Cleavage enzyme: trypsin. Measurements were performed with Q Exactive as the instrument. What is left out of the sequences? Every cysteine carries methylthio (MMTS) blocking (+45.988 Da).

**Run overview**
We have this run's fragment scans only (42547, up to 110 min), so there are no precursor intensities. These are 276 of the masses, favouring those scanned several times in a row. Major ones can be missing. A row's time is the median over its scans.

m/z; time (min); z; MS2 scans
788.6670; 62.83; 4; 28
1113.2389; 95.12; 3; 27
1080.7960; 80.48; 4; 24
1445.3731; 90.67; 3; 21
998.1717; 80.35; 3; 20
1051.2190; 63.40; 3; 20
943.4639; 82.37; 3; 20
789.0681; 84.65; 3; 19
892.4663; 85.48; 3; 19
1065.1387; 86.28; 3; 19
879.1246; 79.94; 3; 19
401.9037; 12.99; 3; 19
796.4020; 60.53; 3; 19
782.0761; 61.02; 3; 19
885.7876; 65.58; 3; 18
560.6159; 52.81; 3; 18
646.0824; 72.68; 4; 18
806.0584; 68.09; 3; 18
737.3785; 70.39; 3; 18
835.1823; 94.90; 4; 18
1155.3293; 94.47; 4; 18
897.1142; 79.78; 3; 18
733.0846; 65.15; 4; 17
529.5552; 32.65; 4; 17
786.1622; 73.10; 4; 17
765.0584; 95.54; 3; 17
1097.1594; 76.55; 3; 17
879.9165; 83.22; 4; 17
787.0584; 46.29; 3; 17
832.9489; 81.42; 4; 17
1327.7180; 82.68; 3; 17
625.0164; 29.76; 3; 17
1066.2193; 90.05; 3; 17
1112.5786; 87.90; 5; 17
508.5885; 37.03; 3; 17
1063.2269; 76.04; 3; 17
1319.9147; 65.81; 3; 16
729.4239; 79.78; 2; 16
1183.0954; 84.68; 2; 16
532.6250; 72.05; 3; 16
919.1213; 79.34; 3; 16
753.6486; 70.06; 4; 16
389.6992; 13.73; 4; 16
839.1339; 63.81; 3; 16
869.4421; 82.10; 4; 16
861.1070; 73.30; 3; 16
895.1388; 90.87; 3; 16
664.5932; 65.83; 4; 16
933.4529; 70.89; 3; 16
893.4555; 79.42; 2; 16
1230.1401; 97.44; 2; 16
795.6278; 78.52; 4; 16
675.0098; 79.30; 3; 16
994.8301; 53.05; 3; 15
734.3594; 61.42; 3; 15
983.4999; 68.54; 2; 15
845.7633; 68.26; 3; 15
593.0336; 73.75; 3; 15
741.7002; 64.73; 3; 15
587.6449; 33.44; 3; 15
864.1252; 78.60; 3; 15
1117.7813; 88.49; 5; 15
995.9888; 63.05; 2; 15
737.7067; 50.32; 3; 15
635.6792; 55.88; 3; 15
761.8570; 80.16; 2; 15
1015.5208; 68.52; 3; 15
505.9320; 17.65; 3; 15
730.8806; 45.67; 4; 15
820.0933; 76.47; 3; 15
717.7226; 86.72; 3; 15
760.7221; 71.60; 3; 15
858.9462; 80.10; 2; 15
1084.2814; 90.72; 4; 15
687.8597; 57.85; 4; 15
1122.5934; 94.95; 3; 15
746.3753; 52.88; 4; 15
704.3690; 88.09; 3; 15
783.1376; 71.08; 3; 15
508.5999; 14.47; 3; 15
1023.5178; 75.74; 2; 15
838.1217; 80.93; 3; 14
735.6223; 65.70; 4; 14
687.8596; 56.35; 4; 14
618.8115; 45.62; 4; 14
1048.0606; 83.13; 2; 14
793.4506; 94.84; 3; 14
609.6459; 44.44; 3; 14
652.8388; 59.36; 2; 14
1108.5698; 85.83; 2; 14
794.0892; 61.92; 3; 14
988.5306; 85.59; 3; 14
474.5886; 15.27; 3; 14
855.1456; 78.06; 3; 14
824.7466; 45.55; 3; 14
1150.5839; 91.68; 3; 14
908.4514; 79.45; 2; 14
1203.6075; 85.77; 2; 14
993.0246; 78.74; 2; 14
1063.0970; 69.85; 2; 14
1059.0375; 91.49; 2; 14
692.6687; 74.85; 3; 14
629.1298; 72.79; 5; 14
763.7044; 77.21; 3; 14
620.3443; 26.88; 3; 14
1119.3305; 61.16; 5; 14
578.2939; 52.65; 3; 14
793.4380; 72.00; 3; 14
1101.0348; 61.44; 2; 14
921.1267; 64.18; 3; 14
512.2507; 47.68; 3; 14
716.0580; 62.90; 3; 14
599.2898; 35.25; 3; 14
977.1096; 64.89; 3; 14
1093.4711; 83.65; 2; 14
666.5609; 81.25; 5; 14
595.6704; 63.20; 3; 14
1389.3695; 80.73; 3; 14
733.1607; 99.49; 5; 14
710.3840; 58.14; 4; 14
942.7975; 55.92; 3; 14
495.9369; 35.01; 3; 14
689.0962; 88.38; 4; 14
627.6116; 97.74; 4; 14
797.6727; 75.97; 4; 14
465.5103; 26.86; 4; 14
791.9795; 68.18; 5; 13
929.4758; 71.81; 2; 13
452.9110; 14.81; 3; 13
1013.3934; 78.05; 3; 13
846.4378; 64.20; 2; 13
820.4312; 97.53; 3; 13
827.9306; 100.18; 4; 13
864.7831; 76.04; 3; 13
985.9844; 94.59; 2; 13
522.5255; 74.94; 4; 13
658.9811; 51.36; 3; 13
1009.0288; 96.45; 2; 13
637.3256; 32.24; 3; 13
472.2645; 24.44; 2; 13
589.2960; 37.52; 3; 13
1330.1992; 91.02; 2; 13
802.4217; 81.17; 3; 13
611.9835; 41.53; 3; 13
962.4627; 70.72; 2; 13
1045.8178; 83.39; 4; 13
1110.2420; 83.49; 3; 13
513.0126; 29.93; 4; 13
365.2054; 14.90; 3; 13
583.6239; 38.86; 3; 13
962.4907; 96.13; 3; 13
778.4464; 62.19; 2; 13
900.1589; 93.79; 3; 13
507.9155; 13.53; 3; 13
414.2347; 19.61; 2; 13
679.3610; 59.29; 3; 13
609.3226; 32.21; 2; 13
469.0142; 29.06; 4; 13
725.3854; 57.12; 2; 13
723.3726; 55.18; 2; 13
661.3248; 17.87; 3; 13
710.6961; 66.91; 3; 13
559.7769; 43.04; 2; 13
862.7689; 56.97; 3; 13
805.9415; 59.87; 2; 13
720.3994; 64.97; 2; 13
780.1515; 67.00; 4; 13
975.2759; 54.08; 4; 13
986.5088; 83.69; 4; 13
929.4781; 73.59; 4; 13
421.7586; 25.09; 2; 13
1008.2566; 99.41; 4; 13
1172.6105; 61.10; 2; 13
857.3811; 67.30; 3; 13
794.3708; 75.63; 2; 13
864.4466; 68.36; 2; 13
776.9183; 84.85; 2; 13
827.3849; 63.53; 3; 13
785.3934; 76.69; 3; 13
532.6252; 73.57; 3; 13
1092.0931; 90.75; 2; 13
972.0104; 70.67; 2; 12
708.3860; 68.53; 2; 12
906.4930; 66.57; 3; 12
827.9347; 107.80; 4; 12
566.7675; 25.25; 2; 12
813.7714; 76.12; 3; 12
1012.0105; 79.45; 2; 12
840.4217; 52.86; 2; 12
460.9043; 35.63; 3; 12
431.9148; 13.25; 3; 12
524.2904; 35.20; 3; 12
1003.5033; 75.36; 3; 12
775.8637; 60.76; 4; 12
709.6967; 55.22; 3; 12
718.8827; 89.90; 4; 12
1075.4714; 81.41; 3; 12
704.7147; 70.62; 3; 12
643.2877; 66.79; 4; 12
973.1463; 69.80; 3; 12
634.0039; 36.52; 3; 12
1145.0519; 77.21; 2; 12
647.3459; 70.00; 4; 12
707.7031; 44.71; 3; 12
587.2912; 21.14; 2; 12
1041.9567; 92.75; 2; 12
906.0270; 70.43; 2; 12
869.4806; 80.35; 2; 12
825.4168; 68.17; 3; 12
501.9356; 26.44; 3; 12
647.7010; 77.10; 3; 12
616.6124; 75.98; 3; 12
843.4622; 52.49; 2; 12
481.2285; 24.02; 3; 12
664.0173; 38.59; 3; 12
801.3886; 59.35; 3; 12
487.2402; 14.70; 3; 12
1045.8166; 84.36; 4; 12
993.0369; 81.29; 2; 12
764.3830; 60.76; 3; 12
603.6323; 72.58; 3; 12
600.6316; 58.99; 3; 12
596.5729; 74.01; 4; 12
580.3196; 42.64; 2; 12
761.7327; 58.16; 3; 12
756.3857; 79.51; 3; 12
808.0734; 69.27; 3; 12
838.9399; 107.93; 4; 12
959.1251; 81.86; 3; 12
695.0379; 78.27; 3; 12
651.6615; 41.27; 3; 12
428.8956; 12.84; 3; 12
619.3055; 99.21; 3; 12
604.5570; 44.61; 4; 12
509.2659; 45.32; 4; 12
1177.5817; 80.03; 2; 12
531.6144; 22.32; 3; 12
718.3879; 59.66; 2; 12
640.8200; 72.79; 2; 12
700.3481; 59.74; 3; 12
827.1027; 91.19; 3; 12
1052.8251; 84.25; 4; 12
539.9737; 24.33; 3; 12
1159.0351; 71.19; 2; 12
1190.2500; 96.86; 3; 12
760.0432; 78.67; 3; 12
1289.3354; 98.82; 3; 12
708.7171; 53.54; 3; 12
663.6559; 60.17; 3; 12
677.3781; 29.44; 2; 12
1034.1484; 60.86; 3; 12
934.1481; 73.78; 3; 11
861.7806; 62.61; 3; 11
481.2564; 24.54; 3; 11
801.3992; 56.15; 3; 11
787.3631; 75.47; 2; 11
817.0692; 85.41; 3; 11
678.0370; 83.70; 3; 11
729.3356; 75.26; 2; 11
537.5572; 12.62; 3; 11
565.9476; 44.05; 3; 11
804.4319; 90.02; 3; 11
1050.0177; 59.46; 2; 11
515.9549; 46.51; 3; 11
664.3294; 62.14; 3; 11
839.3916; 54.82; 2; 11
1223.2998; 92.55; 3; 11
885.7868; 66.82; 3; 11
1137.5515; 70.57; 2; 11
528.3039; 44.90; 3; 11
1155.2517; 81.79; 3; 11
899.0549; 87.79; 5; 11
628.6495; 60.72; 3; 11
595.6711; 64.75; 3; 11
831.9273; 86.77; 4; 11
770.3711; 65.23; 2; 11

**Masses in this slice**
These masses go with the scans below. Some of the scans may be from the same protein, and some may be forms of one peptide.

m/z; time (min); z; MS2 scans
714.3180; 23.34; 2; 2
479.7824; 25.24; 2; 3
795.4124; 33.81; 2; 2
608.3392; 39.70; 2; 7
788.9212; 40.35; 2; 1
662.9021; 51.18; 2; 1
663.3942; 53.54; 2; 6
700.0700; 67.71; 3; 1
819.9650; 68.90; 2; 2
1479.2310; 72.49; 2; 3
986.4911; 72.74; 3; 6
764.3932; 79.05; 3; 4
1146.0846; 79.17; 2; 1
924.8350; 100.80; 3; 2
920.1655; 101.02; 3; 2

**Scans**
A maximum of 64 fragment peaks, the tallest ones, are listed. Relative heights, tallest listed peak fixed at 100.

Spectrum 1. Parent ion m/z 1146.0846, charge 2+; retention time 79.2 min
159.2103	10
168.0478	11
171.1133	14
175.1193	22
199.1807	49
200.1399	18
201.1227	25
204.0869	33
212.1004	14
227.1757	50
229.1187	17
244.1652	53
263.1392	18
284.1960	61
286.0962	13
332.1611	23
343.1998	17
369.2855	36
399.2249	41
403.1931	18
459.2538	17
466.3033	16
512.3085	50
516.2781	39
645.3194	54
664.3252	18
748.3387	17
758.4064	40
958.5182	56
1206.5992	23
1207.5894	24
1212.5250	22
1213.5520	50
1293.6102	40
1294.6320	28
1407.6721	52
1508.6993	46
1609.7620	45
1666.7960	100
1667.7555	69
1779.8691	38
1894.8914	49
Assignment: IIGIDLGTTNSCVSIIEGSQPK (high, 99%)
Assignments: 244.1652 -> y_2 | 459.2538 -> y_4 | 516.2781 -> y_5 | 645.3194 -> y_6 | 758.4064 -> y_7 | 958.5182 -> y_9 | 1206.5992 -> y_11 | 1293.6102 -> y_12 | 1407.6721 -> y_13 | 1508.6993 -> y_14 | 1609.7620 -> y_15 | 1666.7960 -> y_16 | 1779.8691 -> y_17 | 1894.8914 -> y_18 | 227.1757 -> b_2 | 284.1960 -> b_3 | 512.3085 -> b_5 | 199.1807 -> a_2 | 171.1133 -> int. IG | 201.1227 -> int. SI | 229.1187 -> int. ID | 399.2249 -> int. IGID

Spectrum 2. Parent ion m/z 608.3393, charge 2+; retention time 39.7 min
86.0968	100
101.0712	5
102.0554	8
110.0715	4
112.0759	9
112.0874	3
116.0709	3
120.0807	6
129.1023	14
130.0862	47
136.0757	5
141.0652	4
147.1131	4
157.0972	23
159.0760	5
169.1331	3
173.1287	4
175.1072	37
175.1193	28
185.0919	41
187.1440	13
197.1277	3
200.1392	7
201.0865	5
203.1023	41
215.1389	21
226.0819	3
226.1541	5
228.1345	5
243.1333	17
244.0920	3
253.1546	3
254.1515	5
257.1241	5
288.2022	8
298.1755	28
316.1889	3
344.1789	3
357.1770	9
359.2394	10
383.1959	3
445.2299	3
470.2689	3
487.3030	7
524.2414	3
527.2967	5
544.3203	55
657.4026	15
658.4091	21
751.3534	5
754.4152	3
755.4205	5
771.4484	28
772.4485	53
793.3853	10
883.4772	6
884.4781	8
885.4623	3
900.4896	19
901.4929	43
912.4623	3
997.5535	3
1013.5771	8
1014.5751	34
Assignment: TTLENLGQAIR (high, 99%)
Assignments: 175.1193 -> y_1 | 288.2022 -> y_2 | 359.2394 -> y_3 | 487.3030 -> y_4 | 544.3203 -> y_5 | 657.4026 -> y_6 | 771.4484 -> y_7 | 900.4896 -> y_8 | 1013.5771 -> y_9 | 203.1023 -> b_2 | 316.1889 -> b_3 | 445.2299 -> b_4 | 470.2689 -> y_4-NH3 | 527.2967 -> y_5-NH3 | 754.4152 -> y_7-NH3 | 883.4772 -> y_8-NH3 | 185.0919 -> b_2-H2O | 298.1755 -> b_3-H2O | 175.1072 -> a_2 | 187.1440 -> int. TL-CO | 197.1277 -> int. TL-H2O | 200.1392 -> int. NL-CO | 215.1389 -> int. TL | 226.0819 -> int. EN-H2O | 228.1345 -> int. NL | 243.1333 -> int. LE | 244.0920 -> int. EN | 257.1241 -> int. GQA | 344.1789 -> int. TLE | 357.1770 -> int. LEN | 86.0968 -> immonium L/I | 101.0712 -> immonium Q | 102.0554 -> immonium E | 112.0874 -> immonium R-NH3

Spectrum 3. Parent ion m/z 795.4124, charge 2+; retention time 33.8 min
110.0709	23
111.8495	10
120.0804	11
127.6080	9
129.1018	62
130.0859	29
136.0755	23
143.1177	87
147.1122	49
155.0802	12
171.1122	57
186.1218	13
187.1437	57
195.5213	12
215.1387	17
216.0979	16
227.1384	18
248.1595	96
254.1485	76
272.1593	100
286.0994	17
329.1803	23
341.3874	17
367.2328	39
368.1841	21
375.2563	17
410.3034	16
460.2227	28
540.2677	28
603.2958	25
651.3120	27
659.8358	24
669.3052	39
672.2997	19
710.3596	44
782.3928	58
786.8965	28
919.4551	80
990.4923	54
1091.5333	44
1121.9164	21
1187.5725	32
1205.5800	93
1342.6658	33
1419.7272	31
Assignment: GITINTAHIEYETK (high, 99%)
Assignments: 147.1122 -> y_1 | 248.1595 -> y_2 | 540.2677 -> y_4 | 669.3052 -> y_5 | 782.3928 -> y_6 | 919.4551 -> y_7 | 460.2227 -> y_7 2+ | 990.4923 -> y_8 | 1091.5333 -> y_9 | 1205.5800 -> y_10 | 603.2958 -> y_10 2+ | 659.8358 -> y_11 2+ | 1419.7272 -> y_12 | 710.3596 -> y_12 2+ | 171.1122 -> b_2 | 272.1593 -> b_3 | 1342.6658 -> b_12 | 129.1018 -> y_1-H2O | 130.0859 -> y_1-NH3 | 1187.5725 -> y_10-H2O | 651.3120 -> y_11-NH3 2+ | 254.1485 -> b_3-H2O | 367.2328 -> b_4-H2O | 143.1177 -> a_2 | 786.8965 -> precursor-NH3 2+ | 187.1437 -> int. IT-CO | 215.1387 -> int. IT | 216.0979 -> int. NT | 329.1803 -> int. TIN | 110.0709 -> immonium H | 136.0755 -> immonium Y

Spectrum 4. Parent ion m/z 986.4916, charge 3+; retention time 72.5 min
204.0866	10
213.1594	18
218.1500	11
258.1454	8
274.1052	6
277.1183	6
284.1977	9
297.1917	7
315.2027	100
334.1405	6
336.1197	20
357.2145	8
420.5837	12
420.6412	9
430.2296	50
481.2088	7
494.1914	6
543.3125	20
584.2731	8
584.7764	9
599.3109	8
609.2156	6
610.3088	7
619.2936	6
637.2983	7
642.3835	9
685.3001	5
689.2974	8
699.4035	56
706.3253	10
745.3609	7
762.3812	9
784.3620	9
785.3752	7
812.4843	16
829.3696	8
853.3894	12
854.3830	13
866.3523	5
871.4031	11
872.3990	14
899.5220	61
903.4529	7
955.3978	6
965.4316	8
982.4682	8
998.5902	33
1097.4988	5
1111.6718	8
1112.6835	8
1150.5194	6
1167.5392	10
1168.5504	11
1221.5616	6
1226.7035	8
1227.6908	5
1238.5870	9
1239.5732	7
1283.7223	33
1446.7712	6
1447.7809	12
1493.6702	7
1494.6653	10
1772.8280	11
Assignment: VLAGSGNYGYNAADGTYGDLVSLGVLDPAK (high, 99%)
Assignments: 218.1500 -> y_2 | 315.2027 -> y_3 | 430.2296 -> y_4 | 543.3125 -> y_5 | 642.3835 -> y_6 | 699.4035 -> y_7 | 812.4843 -> y_8 | 899.5220 -> y_9 | 998.5902 -> y_10 | 1111.6718 -> y_11 | 1226.7035 -> y_12 | 1283.7223 -> y_13 | 1446.7712 -> y_14 | 213.1594 -> b_2 | 284.1977 -> b_3 | 599.3109 -> b_7 | 762.3812 -> b_8 | 982.4682 -> b_10 | 1167.5392 -> b_12 | 1238.5870 -> b_13 | 297.1917 -> y_3-H2O | 745.3609 -> b_8-NH3 | 965.4316 -> b_10-NH3 | 1150.5194 -> b_12-NH3 | 1221.5616 -> b_13-NH3 | 1493.6702 -> b_16-H2O | 1494.6653 -> b_16-NH3 | 258.1454 -> int. SLG | 274.1052 -> int. DGT | 336.1197 -> int. YGD | 357.2145 -> int. VSLG | 1112.6835 -> y_11 isotope | 1168.5504 -> b_12 isotope

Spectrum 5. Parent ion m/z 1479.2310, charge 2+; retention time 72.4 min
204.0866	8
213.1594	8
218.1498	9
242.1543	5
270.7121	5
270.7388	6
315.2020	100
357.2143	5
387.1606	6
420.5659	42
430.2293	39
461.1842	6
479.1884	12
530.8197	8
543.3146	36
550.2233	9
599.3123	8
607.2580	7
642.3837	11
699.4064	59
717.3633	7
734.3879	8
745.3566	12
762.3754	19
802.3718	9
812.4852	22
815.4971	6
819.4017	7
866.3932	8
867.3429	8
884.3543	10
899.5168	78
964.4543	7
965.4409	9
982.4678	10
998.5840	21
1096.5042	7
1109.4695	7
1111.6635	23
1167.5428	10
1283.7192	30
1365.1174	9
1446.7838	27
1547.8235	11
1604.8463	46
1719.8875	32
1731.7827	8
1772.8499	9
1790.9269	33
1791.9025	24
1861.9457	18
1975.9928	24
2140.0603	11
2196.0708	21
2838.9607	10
Same neutral mass as scan 4, at another charge and at about the same time. Recurring here: that scan's y_6, y_7, y_8, y_9, y_10, y_11, y_13 and y_14.
Assignment: VLAGSGNYGYNAADGTYGDLVSLGVLDPAK (high, 99%)
Assignments: 218.1498 -> y_2 | 315.2020 -> y_3 | 430.2293 -> y_4 | 543.3146 -> y_5 | 642.3837 -> y_6 | 699.4064 -> y_7 | 812.4852 -> y_8 | 899.5168 -> y_9 | 998.5840 -> y_10 | 1111.6635 -> y_11 | 1283.7192 -> y_13 | 1446.7838 -> y_14 | 1547.8235 -> y_15 | 1604.8463 -> y_16 | 1719.8875 -> y_17 | 1790.9269 -> y_18 | 1861.9457 -> y_19 | 1975.9928 -> y_20 | 2196.0708 -> y_22 | 213.1594 -> b_2 | 599.3123 -> b_7 | 762.3754 -> b_8 | 819.4017 -> b_9 | 982.4678 -> b_10 | 1096.5042 -> b_11 | 1167.5428 -> b_12 | 1731.7827 -> b_18 | 745.3566 -> b_8-NH3 | 802.3718 -> b_9-NH3 | 964.4543 -> b_10-H2O | 965.4409 -> b_10-NH3 | 357.2143 -> int. VSLG

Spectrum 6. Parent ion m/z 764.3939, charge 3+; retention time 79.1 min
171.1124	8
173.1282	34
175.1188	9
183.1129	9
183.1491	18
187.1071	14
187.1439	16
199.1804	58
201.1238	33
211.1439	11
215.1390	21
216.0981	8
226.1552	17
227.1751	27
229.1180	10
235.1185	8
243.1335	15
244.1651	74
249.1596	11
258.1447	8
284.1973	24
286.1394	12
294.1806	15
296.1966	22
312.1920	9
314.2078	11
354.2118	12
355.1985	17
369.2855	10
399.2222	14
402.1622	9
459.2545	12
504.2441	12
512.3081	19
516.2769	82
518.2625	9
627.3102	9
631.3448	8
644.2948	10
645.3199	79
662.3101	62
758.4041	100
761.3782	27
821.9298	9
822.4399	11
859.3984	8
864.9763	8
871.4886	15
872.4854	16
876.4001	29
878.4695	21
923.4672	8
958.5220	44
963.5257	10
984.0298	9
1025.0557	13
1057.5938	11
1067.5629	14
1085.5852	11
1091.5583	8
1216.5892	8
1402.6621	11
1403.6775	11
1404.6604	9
The same neutral mass as scan 1, in a different charge state and at about the same time. The peaks in common include scan 1's b_3, b_5, y_2, y_4, y_5, y_6, y_7 and y_9.
Assignment: IIGIDLGTTNSCVSIIEGSQPK (high, 99%)
Assignments: 244.1651 -> y_2 | 459.2545 -> y_4 | 516.2769 -> y_5 | 645.3199 -> y_6 | 758.4041 -> y_7 | 871.4886 -> y_8 | 958.5220 -> y_9 | 1057.5938 -> y_10 | 227.1751 -> b_2 | 284.1973 -> b_3 | 512.3081 -> b_5 | 1085.5852 -> b_11 | 226.1552 -> y_2-H2O | 354.2118 -> y_3-H2O | 355.1985 -> y_3-NH3 | 627.3102 -> y_6-H2O | 1067.5629 -> b_11-H2O | 1402.6621 -> b_14-H2O | 199.1804 -> a_2 | 171.1124 -> int. IG | 187.1071 -> int. VS | 215.1390 -> int. IE-CO | 216.0981 -> int. TN | 229.1180 -> int. ID | 243.1335 -> int. IE | 286.1394 -> int. GID | 399.2222 -> int. IGID | 402.1622 -> int. EGSQ | 872.4854 -> y_8 isotope | 1403.6775 -> b_14-H2O isotope
Likely co-fragmented peptide: LSLYTALAGIKPHQCLPITIDVGTNNEK (4+), giving 201.1238 -> b_2 | 314.2078 -> b_3 | 504.2441 -> y_4 | 662.3101 -> y_6 | 761.3782 -> y_7 | 876.4001 -> y_8

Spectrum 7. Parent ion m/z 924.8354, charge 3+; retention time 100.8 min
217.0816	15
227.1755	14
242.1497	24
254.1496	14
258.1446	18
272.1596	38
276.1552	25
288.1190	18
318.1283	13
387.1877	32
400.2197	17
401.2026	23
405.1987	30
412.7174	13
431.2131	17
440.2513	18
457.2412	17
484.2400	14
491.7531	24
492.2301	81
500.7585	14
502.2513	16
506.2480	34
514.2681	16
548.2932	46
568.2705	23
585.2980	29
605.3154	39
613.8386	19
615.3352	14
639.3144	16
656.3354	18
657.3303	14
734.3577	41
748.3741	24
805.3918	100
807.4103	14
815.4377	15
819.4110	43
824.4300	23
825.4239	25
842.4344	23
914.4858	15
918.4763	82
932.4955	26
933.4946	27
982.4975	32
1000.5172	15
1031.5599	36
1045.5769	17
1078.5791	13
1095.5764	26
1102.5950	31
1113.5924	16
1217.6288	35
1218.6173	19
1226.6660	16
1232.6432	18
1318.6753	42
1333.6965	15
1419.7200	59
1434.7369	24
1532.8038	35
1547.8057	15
Assignment: unidentified

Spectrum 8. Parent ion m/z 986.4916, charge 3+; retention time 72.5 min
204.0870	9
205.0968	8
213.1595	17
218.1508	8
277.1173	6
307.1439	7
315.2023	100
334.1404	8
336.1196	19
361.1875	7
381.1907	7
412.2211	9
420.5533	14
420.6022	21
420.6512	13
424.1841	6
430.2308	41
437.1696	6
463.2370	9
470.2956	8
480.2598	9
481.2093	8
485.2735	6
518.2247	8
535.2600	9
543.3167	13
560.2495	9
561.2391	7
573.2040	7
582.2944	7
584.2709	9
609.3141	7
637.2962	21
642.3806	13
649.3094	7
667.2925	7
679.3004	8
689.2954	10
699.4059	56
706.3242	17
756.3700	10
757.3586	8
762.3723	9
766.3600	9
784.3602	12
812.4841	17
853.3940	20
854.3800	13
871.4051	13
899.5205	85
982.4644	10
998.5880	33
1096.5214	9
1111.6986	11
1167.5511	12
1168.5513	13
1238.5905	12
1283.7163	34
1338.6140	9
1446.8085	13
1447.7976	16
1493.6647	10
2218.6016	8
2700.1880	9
The same precursor as scan 4 and at about the same time. Shared peaks include scan 4's y_4, y_5, y_6, y_7, y_8, y_9, y_10 and y_13.
Assignment: VLAGSGNYGYNAADGTYGDLVSLGVLDPAK (high, 99%)
Assignments: 218.1508 -> y_2 | 315.2023 -> y_3 | 430.2308 -> y_4 | 543.3167 -> y_5 | 642.3806 -> y_6 | 699.4059 -> y_7 | 812.4841 -> y_8 | 899.5205 -> y_9 | 998.5880 -> y_10 | 1283.7163 -> y_13 | 1446.8085 -> y_14 | 213.1595 -> b_2 | 485.2735 -> b_6 | 762.3723 -> b_8 | 982.4644 -> b_10 | 1096.5214 -> b_11 | 1167.5511 -> b_12 | 1238.5905 -> b_13 | 412.2211 -> y_4-H2O | 582.2944 -> b_7-NH3 | 1493.6647 -> b_16-H2O | 336.1196 -> int. YGD | 437.1696 -> int. DGTY | 1168.5513 -> b_12 isotope

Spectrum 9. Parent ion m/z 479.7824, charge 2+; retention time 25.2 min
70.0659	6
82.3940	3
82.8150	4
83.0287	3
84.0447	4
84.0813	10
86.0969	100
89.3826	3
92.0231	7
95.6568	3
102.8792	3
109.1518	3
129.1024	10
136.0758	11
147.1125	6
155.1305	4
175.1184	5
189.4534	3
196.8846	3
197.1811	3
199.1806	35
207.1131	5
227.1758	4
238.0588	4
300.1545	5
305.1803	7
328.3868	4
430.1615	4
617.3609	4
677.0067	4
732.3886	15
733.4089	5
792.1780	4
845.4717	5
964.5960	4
Assignment: ILDAIQTGK (fairly high, 85%); else other (very low, 15%)
Assignments: 147.1125 -> y_1 | 305.1803 -> y_3 | 617.3609 -> y_6 | 732.3886 -> y_7 | 845.4717 -> y_8 | 227.1758 -> b_2 | 129.1024 -> y_1-H2O | 199.1806 -> a_2 | 300.1545 -> int. LDA | 84.0447 -> immonium Q-NH3 | 84.0813 -> immonium K-NH3 | 86.0969 -> immonium L/I

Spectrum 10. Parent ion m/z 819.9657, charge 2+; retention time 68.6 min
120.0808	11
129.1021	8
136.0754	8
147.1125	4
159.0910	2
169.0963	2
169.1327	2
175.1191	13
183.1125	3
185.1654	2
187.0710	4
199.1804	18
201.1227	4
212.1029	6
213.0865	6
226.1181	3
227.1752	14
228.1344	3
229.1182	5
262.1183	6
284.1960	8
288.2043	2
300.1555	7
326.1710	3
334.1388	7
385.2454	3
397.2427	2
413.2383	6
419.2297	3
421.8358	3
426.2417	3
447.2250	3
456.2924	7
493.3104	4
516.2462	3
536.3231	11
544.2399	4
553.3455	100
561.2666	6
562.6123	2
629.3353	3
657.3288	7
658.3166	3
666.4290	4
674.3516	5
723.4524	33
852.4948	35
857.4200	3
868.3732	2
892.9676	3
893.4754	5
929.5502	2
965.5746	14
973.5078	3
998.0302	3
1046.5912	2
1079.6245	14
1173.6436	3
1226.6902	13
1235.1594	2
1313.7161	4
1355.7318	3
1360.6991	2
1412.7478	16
Assignment: ILGEFNLEGIPPALR (high, 99%)
Assignments: 175.1191 -> y_1 | 288.2043 -> y_2 | 456.2924 -> y_4 | 553.3455 -> y_5 | 666.4290 -> y_6 | 723.4524 -> y_7 | 852.4948 -> y_8 | 965.5746 -> y_9 | 1079.6245 -> y_10 | 1226.6902 -> y_11 | 1355.7318 -> y_12 | 1412.7478 -> y_13 | 227.1752 -> b_2 | 284.1960 -> b_3 | 413.2383 -> b_4 | 674.3516 -> b_6 | 973.5078 -> b_9 | 536.3231 -> y_5-NH3 | 657.3288 -> b_6-NH3 | 199.1804 -> a_2 | 385.2454 -> a_4 | 169.0963 -> int. PA | 187.0710 -> int. GE | 228.1344 -> int. NL | 262.1183 -> int. FN | 300.1555 -> int. LGE | 334.1388 -> int. GEF | 447.2250 -> int. LGEF | 120.0808 -> immonium F

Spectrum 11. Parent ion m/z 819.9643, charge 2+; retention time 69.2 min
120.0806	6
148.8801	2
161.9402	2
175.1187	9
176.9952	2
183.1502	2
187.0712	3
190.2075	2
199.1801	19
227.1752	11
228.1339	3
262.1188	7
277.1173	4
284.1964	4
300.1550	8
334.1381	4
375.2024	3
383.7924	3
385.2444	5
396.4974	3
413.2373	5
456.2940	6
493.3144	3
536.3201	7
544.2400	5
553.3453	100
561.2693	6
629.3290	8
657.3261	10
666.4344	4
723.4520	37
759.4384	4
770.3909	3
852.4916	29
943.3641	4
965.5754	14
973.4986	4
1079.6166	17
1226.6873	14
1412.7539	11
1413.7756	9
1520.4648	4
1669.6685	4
Same precursor as scan 10. The peaks in common include that scan's y_5, y_6, y_7, y_8, y_9, y_10, y_11 and y_13.
Assignment: ILGEFNLEGIPPALR (high, 99%)
Assignments: 175.1187 -> y_1 | 456.2940 -> y_4 | 553.3453 -> y_5 | 666.4344 -> y_6 | 723.4520 -> y_7 | 852.4916 -> y_8 | 965.5754 -> y_9 | 1079.6166 -> y_10 | 1226.6873 -> y_11 | 1412.7539 -> y_13 | 227.1752 -> b_2 | 284.1964 -> b_3 | 413.2373 -> b_4 | 973.4986 -> b_9 | 536.3201 -> y_5-NH3 | 657.3261 -> b_6-NH3 | 199.1801 -> a_2 | 385.2444 -> a_4 | 187.0712 -> int. GE | 228.1339 -> int. NL | 262.1188 -> int. FN | 277.1173 -> int. EF | 300.1550 -> int. LGE | 334.1381 -> int. GEF | 375.2024 -> int. FNL | 120.0806 -> immonium F

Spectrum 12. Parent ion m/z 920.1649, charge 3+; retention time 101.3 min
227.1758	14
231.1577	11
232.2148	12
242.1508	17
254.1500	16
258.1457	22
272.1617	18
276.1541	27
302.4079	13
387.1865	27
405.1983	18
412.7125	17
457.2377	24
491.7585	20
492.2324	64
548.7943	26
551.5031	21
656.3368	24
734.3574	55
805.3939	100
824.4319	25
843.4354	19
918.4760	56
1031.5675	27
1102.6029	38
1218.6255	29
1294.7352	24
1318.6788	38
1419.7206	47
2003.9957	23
Assignment: SALQNAASVASLILTTDALIAEISEEK (fairly high, 90%)
Assignments: 276.1541 -> y_2 | 405.1983 -> y_3 | 492.2324 -> y_4 | 734.3574 -> y_6 | 805.3939 -> y_7 | 918.4760 -> y_8 | 1031.5675 -> y_9 | 1102.6029 -> y_10 | 1318.6788 -> y_12 | 1419.7206 -> y_13 | 272.1617 -> b_3 | 656.3368 -> b_7 | 258.1457 -> y_2-H2O | 387.1865 -> y_3-H2O | 254.1500 -> b_3-H2O | 824.4319 -> b_9-H2O | 227.1758 -> int. LI | 242.1508 -> int. LQ

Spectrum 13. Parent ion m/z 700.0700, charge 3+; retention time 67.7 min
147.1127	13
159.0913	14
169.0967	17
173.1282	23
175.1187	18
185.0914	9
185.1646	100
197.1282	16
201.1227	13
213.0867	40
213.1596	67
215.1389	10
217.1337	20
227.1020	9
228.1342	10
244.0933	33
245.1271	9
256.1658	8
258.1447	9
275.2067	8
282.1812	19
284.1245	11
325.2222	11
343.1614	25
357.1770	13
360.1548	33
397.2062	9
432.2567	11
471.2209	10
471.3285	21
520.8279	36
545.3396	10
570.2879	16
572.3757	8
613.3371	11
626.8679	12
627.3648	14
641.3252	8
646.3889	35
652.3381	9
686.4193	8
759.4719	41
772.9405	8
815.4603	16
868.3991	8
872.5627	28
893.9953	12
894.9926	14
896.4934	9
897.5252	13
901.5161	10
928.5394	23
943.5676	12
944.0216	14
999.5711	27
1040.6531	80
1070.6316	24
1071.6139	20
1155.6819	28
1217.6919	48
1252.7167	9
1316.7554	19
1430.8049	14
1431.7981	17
Assignment: VLVDQLNVFAALENTPVKK (high, 99%)
Assignments: 147.1127 -> y_1 | 275.2067 -> y_2 | 471.3285 -> y_4 | 572.3757 -> y_5 | 686.4193 -> y_6 | 815.4603 -> y_7 | 928.5394 -> y_8 | 999.5711 -> y_9 | 1070.6316 -> y_10 | 1217.6919 -> y_11 | 1316.7554 -> y_12 | 1430.8049 -> y_13 | 893.9953 -> y_16 2+ | 213.1596 -> b_2 | 185.1646 -> a_2 | 256.1658 -> int. AAL | 325.2222 -> int. PVK | 343.1614 -> int. VDQ | 357.1770 -> int. DQL | 471.2209 -> int. DQLN | 1431.7981 -> y_13 isotope
Likely co-fragmented peptide: FPDPALLTISGLR (2+), giving 175.1187 -> y_1 | 245.1271 -> b_2 | 360.1548 -> b_3 | 432.2567 -> y_4 | 545.3396 -> y_5 | 641.3252 -> b_6 | 646.3889 -> y_6 | 759.4719 -> y_7 | 1252.7167 -> y_12

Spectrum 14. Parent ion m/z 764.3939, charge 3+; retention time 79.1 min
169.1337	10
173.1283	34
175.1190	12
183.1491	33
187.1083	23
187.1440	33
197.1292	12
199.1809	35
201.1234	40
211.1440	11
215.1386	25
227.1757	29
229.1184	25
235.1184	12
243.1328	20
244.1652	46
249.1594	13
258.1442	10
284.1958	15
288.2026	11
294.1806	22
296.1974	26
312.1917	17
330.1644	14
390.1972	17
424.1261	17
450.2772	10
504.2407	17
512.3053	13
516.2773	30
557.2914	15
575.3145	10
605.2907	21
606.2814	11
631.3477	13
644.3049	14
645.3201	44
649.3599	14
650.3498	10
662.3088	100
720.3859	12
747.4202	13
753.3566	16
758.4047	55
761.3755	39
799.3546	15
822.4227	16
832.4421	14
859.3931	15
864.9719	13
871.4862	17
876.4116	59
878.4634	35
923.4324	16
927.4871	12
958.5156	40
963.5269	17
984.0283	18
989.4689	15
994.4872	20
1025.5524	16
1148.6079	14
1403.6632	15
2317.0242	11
The same precursor as scan 6 and at about the same time. The peaks in common include scan 6's b_3, b_5, y_2, y_5, y_6, y_7, y_8 and y_9.
Assignment: IIGIDLGTTNSCVSIIEGSQPK (fairly high, 90%)
Assignments: 244.1652 -> y_2 | 516.2773 -> y_5 | 645.3201 -> y_6 | 758.4047 -> y_7 | 871.4862 -> y_8 | 958.5156 -> y_9 | 227.1757 -> b_2 | 284.1958 -> b_3 | 512.3053 -> b_5 | 1403.6632 -> b_14-NH3 | 199.1809 -> a_2
Likely co-fragmented peptide: LSLYTALAGIKPHQCLPITIDVGTNNEK (4+), giving 201.1234 -> b_2 | 390.1972 -> y_3 | 504.2407 -> y_4 | 605.2907 -> y_5 | 662.3088 -> y_6 | 761.3755 -> y_7

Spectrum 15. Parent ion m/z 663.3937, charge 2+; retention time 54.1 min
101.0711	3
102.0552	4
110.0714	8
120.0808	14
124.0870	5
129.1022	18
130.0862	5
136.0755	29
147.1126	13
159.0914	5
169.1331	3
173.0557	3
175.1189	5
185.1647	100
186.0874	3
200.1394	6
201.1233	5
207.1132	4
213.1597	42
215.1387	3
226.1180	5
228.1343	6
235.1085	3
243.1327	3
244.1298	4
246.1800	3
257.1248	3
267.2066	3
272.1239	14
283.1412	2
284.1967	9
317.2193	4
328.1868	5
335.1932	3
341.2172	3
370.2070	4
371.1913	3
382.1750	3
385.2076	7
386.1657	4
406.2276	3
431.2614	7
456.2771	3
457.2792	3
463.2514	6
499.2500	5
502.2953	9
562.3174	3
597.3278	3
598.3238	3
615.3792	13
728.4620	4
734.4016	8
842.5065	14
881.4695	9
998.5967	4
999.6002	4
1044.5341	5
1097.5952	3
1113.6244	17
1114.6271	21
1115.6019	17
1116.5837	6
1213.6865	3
Assignment: IVN(+0.98)GVNILANAVK (high, 99%)
Assignments: 147.1126 -> y_1 | 246.1800 -> y_2 | 317.2193 -> y_3 | 431.2614 -> y_4 | 502.2953 -> y_5 | 615.3792 -> y_6 | 728.4620 -> y_7 | 842.5065 -> y_8 | 998.5967 -> y_10 | 1113.6244 -> y_11 | 213.1597 -> b_2 | 328.1868 -> b_3 | 385.2076 -> b_4 | 598.3238 -> b_6 | 129.1022 -> y_1-H2O | 130.0862 -> y_1-NH3 | 185.1647 -> a_2 | 173.0557 -> int. N(+0.98)G | 186.0874 -> int. AN | 200.1394 -> int. NI-CO | 228.1343 -> int. NI | 257.1248 -> int. ANA | 272.1239 -> int. VN(+0.98)G | 341.2172 -> int. NIL | 370.2070 -> int. LANA | 371.1913 -> int. VN(+0.98)GV | 386.1657 -> int. N(+0.98)GVN | 999.6002 -> y_10 isotope | 1114.6271 -> y_11 isotope

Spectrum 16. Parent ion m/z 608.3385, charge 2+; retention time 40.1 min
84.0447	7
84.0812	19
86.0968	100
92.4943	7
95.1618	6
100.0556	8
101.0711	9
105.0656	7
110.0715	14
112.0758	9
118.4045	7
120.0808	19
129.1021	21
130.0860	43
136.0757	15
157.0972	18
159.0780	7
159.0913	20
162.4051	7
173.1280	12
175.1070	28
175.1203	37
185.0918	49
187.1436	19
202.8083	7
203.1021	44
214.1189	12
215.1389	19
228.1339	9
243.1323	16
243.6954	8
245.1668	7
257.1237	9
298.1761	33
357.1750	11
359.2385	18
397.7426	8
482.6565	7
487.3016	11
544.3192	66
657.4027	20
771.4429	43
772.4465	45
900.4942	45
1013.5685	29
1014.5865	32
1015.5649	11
The same precursor as scan 2 and at about the same time. The peaks in common include that scan's y_1, y_3, y_4, y_5, y_6, y_7, y_8 and y_9.
Assignment: TTLENLGQAIR (high, 99%)
Assignments: 175.1203 -> y_1 | 359.2385 -> y_3 | 487.3016 -> y_4 | 544.3192 -> y_5 | 657.4027 -> y_6 | 771.4429 -> y_7 | 900.4942 -> y_8 | 1013.5685 -> y_9 | 203.1021 -> b_2 | 185.0918 -> b_2-H2O | 298.1761 -> b_3-H2O | 175.1070 -> a_2 | 187.1436 -> int. TL-CO | 215.1389 -> int. TL | 228.1339 -> int. NL | 243.1323 -> int. LE | 257.1237 -> int. GQA | 357.1750 -> int. LEN | 84.0447 -> immonium E-H2O | 86.0968 -> immonium L/I | 101.0711 -> immonium Q

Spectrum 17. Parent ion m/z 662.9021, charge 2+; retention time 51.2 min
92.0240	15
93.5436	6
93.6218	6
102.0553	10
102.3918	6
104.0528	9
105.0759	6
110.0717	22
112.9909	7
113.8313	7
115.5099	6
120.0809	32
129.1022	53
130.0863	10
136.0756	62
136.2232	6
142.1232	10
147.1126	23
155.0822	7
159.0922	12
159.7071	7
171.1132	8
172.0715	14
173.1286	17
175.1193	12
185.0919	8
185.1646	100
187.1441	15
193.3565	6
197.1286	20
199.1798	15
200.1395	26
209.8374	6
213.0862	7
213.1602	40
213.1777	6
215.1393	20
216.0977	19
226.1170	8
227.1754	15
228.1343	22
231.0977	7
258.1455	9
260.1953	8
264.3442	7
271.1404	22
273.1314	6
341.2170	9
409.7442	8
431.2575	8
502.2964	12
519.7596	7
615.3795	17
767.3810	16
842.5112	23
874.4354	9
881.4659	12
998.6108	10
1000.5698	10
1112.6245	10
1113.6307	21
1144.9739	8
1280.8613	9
Against scan 15, the neutral mass is about 0.98 Da lighter. Shared peaks include scan 15's b_2, y_1, y_4, y_5, y_6, y_8 and y_10. Moved by the same mass: that scan's y_11 to 1112.6245.
Assignment: IVNGVNILANAVK (high, 99%)
Assignments: 147.1126 -> y_1 | 431.2575 -> y_4 | 502.2964 -> y_5 | 615.3795 -> y_6 | 842.5112 -> y_8 | 998.6108 -> y_10 | 1112.6245 -> y_11 | 213.1602 -> b_2 | 129.1022 -> y_1-H2O | 130.0863 -> y_1-NH3 | 185.1646 -> a_2 | 271.1404 -> int. VNG | 341.2170 -> int. NIL

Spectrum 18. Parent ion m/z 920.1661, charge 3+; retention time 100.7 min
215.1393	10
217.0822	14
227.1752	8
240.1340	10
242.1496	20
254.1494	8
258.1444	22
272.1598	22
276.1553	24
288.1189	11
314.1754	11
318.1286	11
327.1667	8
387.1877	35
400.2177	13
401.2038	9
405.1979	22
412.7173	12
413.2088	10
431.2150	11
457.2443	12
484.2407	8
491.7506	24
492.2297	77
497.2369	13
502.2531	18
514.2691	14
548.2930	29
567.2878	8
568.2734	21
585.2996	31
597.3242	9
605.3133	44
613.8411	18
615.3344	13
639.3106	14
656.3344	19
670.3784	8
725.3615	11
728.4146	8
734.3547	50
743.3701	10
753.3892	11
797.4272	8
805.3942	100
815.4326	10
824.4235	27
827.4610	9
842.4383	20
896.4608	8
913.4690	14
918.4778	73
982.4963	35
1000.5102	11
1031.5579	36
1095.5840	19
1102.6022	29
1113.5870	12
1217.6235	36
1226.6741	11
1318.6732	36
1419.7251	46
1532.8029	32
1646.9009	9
Same precursor as scan 12. Recurring here: scan 12's y_4, y_6, y_7, y_8, y_9, y_10, y_12 and y_13.
Assignment: SALQNAASVASLILTTDALIAEISEEK (high, 99%)
Assignments: 276.1553 -> y_2 | 405.1979 -> y_3 | 492.2297 -> y_4 | 605.3133 -> y_5 | 734.3547 -> y_6 | 805.3942 -> y_7 | 918.4778 -> y_8 | 1031.5579 -> y_9 | 1102.6022 -> y_10 | 1217.6235 -> y_11 | 1318.6732 -> y_12 | 1419.7251 -> y_13 | 1532.8029 -> y_14 | 272.1598 -> b_3 | 400.2177 -> b_4 | 514.2691 -> b_5 | 585.2996 -> b_6 | 656.3344 -> b_7 | 743.3701 -> b_8 | 842.4383 -> b_9 | 913.4690 -> b_10 | 1000.5102 -> b_11 | 1113.5870 -> b_12 | 1226.6741 -> b_13 | 258.1444 -> y_2-H2O | 387.1877 -> y_3-H2O | 254.1494 -> b_3-H2O | 497.2369 -> b_5-NH3 | 567.2878 -> b_6-H2O | 568.2734 -> b_6-NH3 | 639.3106 -> b_7-NH3 | 725.3615 -> b_8-H2O | 824.4235 -> b_9-H2O | 982.4963 -> b_11-H2O | 1095.5840 -> b_12-H2O | 215.1393 -> int. LT | 217.0822 -> int. TD | 227.1752 -> int. LI | 242.1496 -> int. LQ | 288.1189 -> int. TDA | 318.1286 -> int. TTD | 401.2038 -> int. TDAL | 431.2150 -> int. LTTD

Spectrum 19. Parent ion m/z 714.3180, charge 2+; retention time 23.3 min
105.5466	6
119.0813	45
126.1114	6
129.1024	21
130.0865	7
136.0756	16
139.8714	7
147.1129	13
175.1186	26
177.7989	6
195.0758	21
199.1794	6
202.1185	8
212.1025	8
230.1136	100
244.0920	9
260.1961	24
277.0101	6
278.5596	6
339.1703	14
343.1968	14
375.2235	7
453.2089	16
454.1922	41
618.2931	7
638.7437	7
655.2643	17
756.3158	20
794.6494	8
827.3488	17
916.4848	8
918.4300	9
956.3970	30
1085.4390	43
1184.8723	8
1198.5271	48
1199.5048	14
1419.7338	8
Assignment: TQIEEATSDYDR (high, 99%)
Assignments: 175.1186 -> y_1 | 453.2089 -> y_3 | 655.2643 -> y_5 | 756.3158 -> y_6 | 827.3488 -> y_7 | 956.3970 -> y_8 | 1085.4390 -> y_9 | 1198.5271 -> y_10 | 230.1136 -> b_2 | 343.1968 -> b_3 | 212.1025 -> b_2-H2O | 202.1185 -> a_2 | 136.0756 -> immonium Y

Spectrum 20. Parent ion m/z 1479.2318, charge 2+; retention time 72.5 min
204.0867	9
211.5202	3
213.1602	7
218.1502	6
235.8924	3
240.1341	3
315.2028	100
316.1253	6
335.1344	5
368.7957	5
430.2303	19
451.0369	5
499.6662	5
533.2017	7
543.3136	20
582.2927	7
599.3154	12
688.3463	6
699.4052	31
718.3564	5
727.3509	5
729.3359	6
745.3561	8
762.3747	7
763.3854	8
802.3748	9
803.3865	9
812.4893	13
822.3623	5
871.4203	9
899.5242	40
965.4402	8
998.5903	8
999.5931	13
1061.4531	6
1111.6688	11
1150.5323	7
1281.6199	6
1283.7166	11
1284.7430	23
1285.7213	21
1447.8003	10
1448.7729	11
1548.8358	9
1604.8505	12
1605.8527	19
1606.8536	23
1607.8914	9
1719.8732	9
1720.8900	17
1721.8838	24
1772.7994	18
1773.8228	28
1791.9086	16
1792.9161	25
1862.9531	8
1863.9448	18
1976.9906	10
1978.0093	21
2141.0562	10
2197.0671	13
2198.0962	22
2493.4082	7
Same precursor as scan 5 and at about the same time. The peaks in common include scan 5's y_7, y_8, y_9, y_10, y_11, y_13, y_16 and y_17.
Assignment: VLAGSGNYGYNAADGTYGDLVSLGVLDPAK (high, 99%)
Assignments: 218.1502 -> y_2 | 315.2028 -> y_3 | 430.2303 -> y_4 | 543.3136 -> y_5 | 699.4052 -> y_7 | 812.4893 -> y_8 | 899.5242 -> y_9 | 998.5903 -> y_10 | 1111.6688 -> y_11 | 1283.7166 -> y_13 | 1604.8505 -> y_16 | 1719.8732 -> y_17 | 213.1602 -> b_2 | 599.3154 -> b_7 | 762.3747 -> b_8 | 582.2927 -> b_7-NH3 | 745.3561 -> b_8-NH3 | 802.3748 -> b_9-NH3 | 965.4402 -> b_10-NH3 | 316.1253 -> int. GSGN | 335.1344 -> int. GNY | 1605.8527 -> y_16 isotope | 1606.8536 -> y_16 2nd isotope | 1720.8900 -> y_17 isotope | 1721.8838 -> y_17 2nd isotope

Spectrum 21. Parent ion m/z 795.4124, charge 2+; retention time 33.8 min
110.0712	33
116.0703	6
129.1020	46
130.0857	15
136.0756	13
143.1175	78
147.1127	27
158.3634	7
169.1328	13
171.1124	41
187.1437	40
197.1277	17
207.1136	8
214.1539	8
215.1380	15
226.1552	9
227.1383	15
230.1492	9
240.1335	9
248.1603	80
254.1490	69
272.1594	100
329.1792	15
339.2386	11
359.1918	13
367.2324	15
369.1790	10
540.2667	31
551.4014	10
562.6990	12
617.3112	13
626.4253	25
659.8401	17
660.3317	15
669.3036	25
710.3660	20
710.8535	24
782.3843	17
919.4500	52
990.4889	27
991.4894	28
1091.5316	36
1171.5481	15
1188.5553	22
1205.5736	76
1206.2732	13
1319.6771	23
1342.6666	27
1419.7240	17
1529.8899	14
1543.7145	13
Same precursor as scan 3 and at about the same time. Recurring here: scan 3's y_6, y_7, y_8, y_9, y_10, y_11 2+, y_12 and y_12 2+.
Assignment: GITINTAHIEYETK (high, 99%)
Assignments: 147.1127 -> y_1 | 248.1603 -> y_2 | 540.2667 -> y_4 | 669.3036 -> y_5 | 782.3843 -> y_6 | 919.4500 -> y_7 | 990.4889 -> y_8 | 1091.5316 -> y_9 | 1205.5736 -> y_10 | 659.8401 -> y_11 2+ | 1419.7240 -> y_12 | 710.3660 -> y_12 2+ | 171.1124 -> b_2 | 272.1594 -> b_3 | 1342.6666 -> b_12 | 129.1020 -> y_1-H2O | 130.0857 -> y_1-NH3 | 230.1492 -> y_2-H2O | 359.1918 -> y_3-H2O | 1188.5553 -> y_10-NH3 | 254.1490 -> b_3-H2O | 367.2324 -> b_4-H2O | 143.1175 -> a_2 | 187.1437 -> int. IT-CO | 197.1277 -> int. IT-H2O | 215.1380 -> int. IT | 329.1792 -> int. TIN | 110.0712 -> immonium H | 136.0756 -> immonium Y | 991.4894 -> y_8 isotope

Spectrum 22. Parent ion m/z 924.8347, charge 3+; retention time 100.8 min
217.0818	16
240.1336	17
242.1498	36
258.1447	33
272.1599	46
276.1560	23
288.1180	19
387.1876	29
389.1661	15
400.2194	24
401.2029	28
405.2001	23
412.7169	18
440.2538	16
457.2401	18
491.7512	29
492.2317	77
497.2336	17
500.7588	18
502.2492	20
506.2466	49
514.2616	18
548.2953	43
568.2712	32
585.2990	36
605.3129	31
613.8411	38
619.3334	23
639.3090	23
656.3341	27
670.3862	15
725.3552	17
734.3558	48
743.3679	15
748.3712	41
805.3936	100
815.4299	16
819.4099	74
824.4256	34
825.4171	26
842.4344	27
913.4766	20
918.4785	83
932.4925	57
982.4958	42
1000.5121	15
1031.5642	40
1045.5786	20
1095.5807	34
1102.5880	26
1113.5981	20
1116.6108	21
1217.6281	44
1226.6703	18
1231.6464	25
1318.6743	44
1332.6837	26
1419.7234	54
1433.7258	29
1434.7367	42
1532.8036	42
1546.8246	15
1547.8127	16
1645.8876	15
Assignment: SALQNAASVASLILTTDALIAE(+14.02)ISEEK (low, 45%); else SALQNAASVASLILTTD(+14.02)ALIAEISEEK (very low, 10%); else other (low, 45%)
The doubt is over which residue is modified.
Assignments (first sequence): 276.1560 -> y_2 | 405.2001 -> y_3 | 492.2317 -> y_4 | 605.3129 -> y_5 | 748.3712 -> y_6 | 819.4099 -> y_7 | 932.4925 -> y_8 | 1045.5786 -> y_9 | 1116.6108 -> y_10 | 1231.6464 -> y_11 | 1332.6837 -> y_12 | 1433.7258 -> y_13 | 1546.8246 -> y_14 | 272.1599 -> b_3 | 400.2194 -> b_4 | 514.2616 -> b_5 | 585.2990 -> b_6 | 656.3341 -> b_7 | 743.3679 -> b_8 | 842.4344 -> b_9 | 913.4766 -> b_10 | 1000.5121 -> b_11 | 1113.5981 -> b_12 | 1226.6703 -> b_13 | 258.1447 -> y_2-H2O | 387.1876 -> y_3-H2O | 401.2029 -> y_7-H2O 2+ | 497.2336 -> b_5-NH3 | 568.2712 -> b_6-NH3 | 639.3090 -> b_7-NH3 | 725.3552 -> b_8-H2O | 824.4256 -> b_9-H2O | 825.4171 -> b_9-NH3 | 982.4958 -> b_11-H2O | 1095.5807 -> b_12-H2O | 217.0818 -> int. TD | 242.1498 -> int. LQ | 288.1180 -> int. TDA | 389.1661 -> int. TTDA | 1434.7367 -> y_13 isotope

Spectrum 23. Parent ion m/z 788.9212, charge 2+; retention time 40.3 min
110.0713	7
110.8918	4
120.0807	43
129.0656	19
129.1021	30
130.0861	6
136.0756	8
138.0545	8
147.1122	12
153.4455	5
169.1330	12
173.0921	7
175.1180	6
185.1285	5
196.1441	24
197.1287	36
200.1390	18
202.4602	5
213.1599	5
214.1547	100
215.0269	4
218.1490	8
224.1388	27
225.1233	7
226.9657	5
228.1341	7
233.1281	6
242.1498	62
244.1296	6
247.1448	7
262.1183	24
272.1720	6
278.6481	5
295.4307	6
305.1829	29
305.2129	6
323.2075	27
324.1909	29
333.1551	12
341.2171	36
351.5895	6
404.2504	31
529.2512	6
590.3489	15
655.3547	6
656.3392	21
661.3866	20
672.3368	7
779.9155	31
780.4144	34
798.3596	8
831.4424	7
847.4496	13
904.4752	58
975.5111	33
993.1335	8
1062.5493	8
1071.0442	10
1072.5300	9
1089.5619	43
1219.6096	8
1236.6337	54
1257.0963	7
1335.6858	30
Assignment: QIVFNAGGEASVVSAK (high, 99%)
Assignments: 147.1122 -> y_1 | 218.1490 -> y_2 | 305.1829 -> y_3 | 404.2504 -> y_4 | 590.3489 -> y_6 | 661.3866 -> y_7 | 847.4496 -> y_9 | 904.4752 -> y_10 | 975.5111 -> y_11 | 1089.5619 -> y_12 | 1236.6337 -> y_13 | 1335.6858 -> y_14 | 242.1498 -> b_2 | 341.2171 -> b_3 | 129.1021 -> y_1-H2O | 130.0861 -> y_1-NH3 | 200.1390 -> y_2-H2O | 1072.5300 -> y_12-NH3 | 1219.6096 -> y_13-NH3 | 224.1388 -> b_2-H2O | 225.1233 -> b_2-NH3 | 323.2075 -> b_3-H2O | 324.1909 -> b_3-NH3 | 655.3547 -> b_6-H2O | 656.3392 -> b_6-NH3 | 214.1547 -> a_2 | 779.9155 -> precursor-H2O 2+ | 780.4144 -> precursor-NH3 2+ | 129.0656 -> int. AG | 213.1599 -> int. IV | 247.1448 -> int. VF | 262.1183 -> int. FN | 333.1551 -> int. FNA | 120.0807 -> immonium F

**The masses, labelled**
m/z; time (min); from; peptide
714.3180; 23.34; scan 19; TQIEEATSDYDR
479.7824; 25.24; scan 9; ILDAIQTGK
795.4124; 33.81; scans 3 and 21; GITINTAHIEYETK
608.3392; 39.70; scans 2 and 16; TTLENLGQAIR
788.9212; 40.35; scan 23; QIVFNAGGEASVVSAK
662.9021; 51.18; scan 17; IVNGVNILANAVK
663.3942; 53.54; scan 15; IVN(+0.98)GVNILANAVK
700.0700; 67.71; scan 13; VLVDQLNVFAALENTPVKK
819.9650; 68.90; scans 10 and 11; ILGEFNLEGIPPALR
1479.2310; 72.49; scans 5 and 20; VLAGSGNYGYNAADGTYGDLVSLGVLDPAK
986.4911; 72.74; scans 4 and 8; VLAGSGNYGYNAADGTYGDLVSLGVLDPAK
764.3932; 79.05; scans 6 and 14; IIGIDLGTTNSCVSIIEGSQPK
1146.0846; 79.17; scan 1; IIGIDLGTTNSCVSIIEGSQPK
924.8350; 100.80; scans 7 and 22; SALQNAASVASLILTTDALIAE(+14.02)ISEEK (only a guess)
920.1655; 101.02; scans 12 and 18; SALQNAASVASLILTTDALIAEISEEK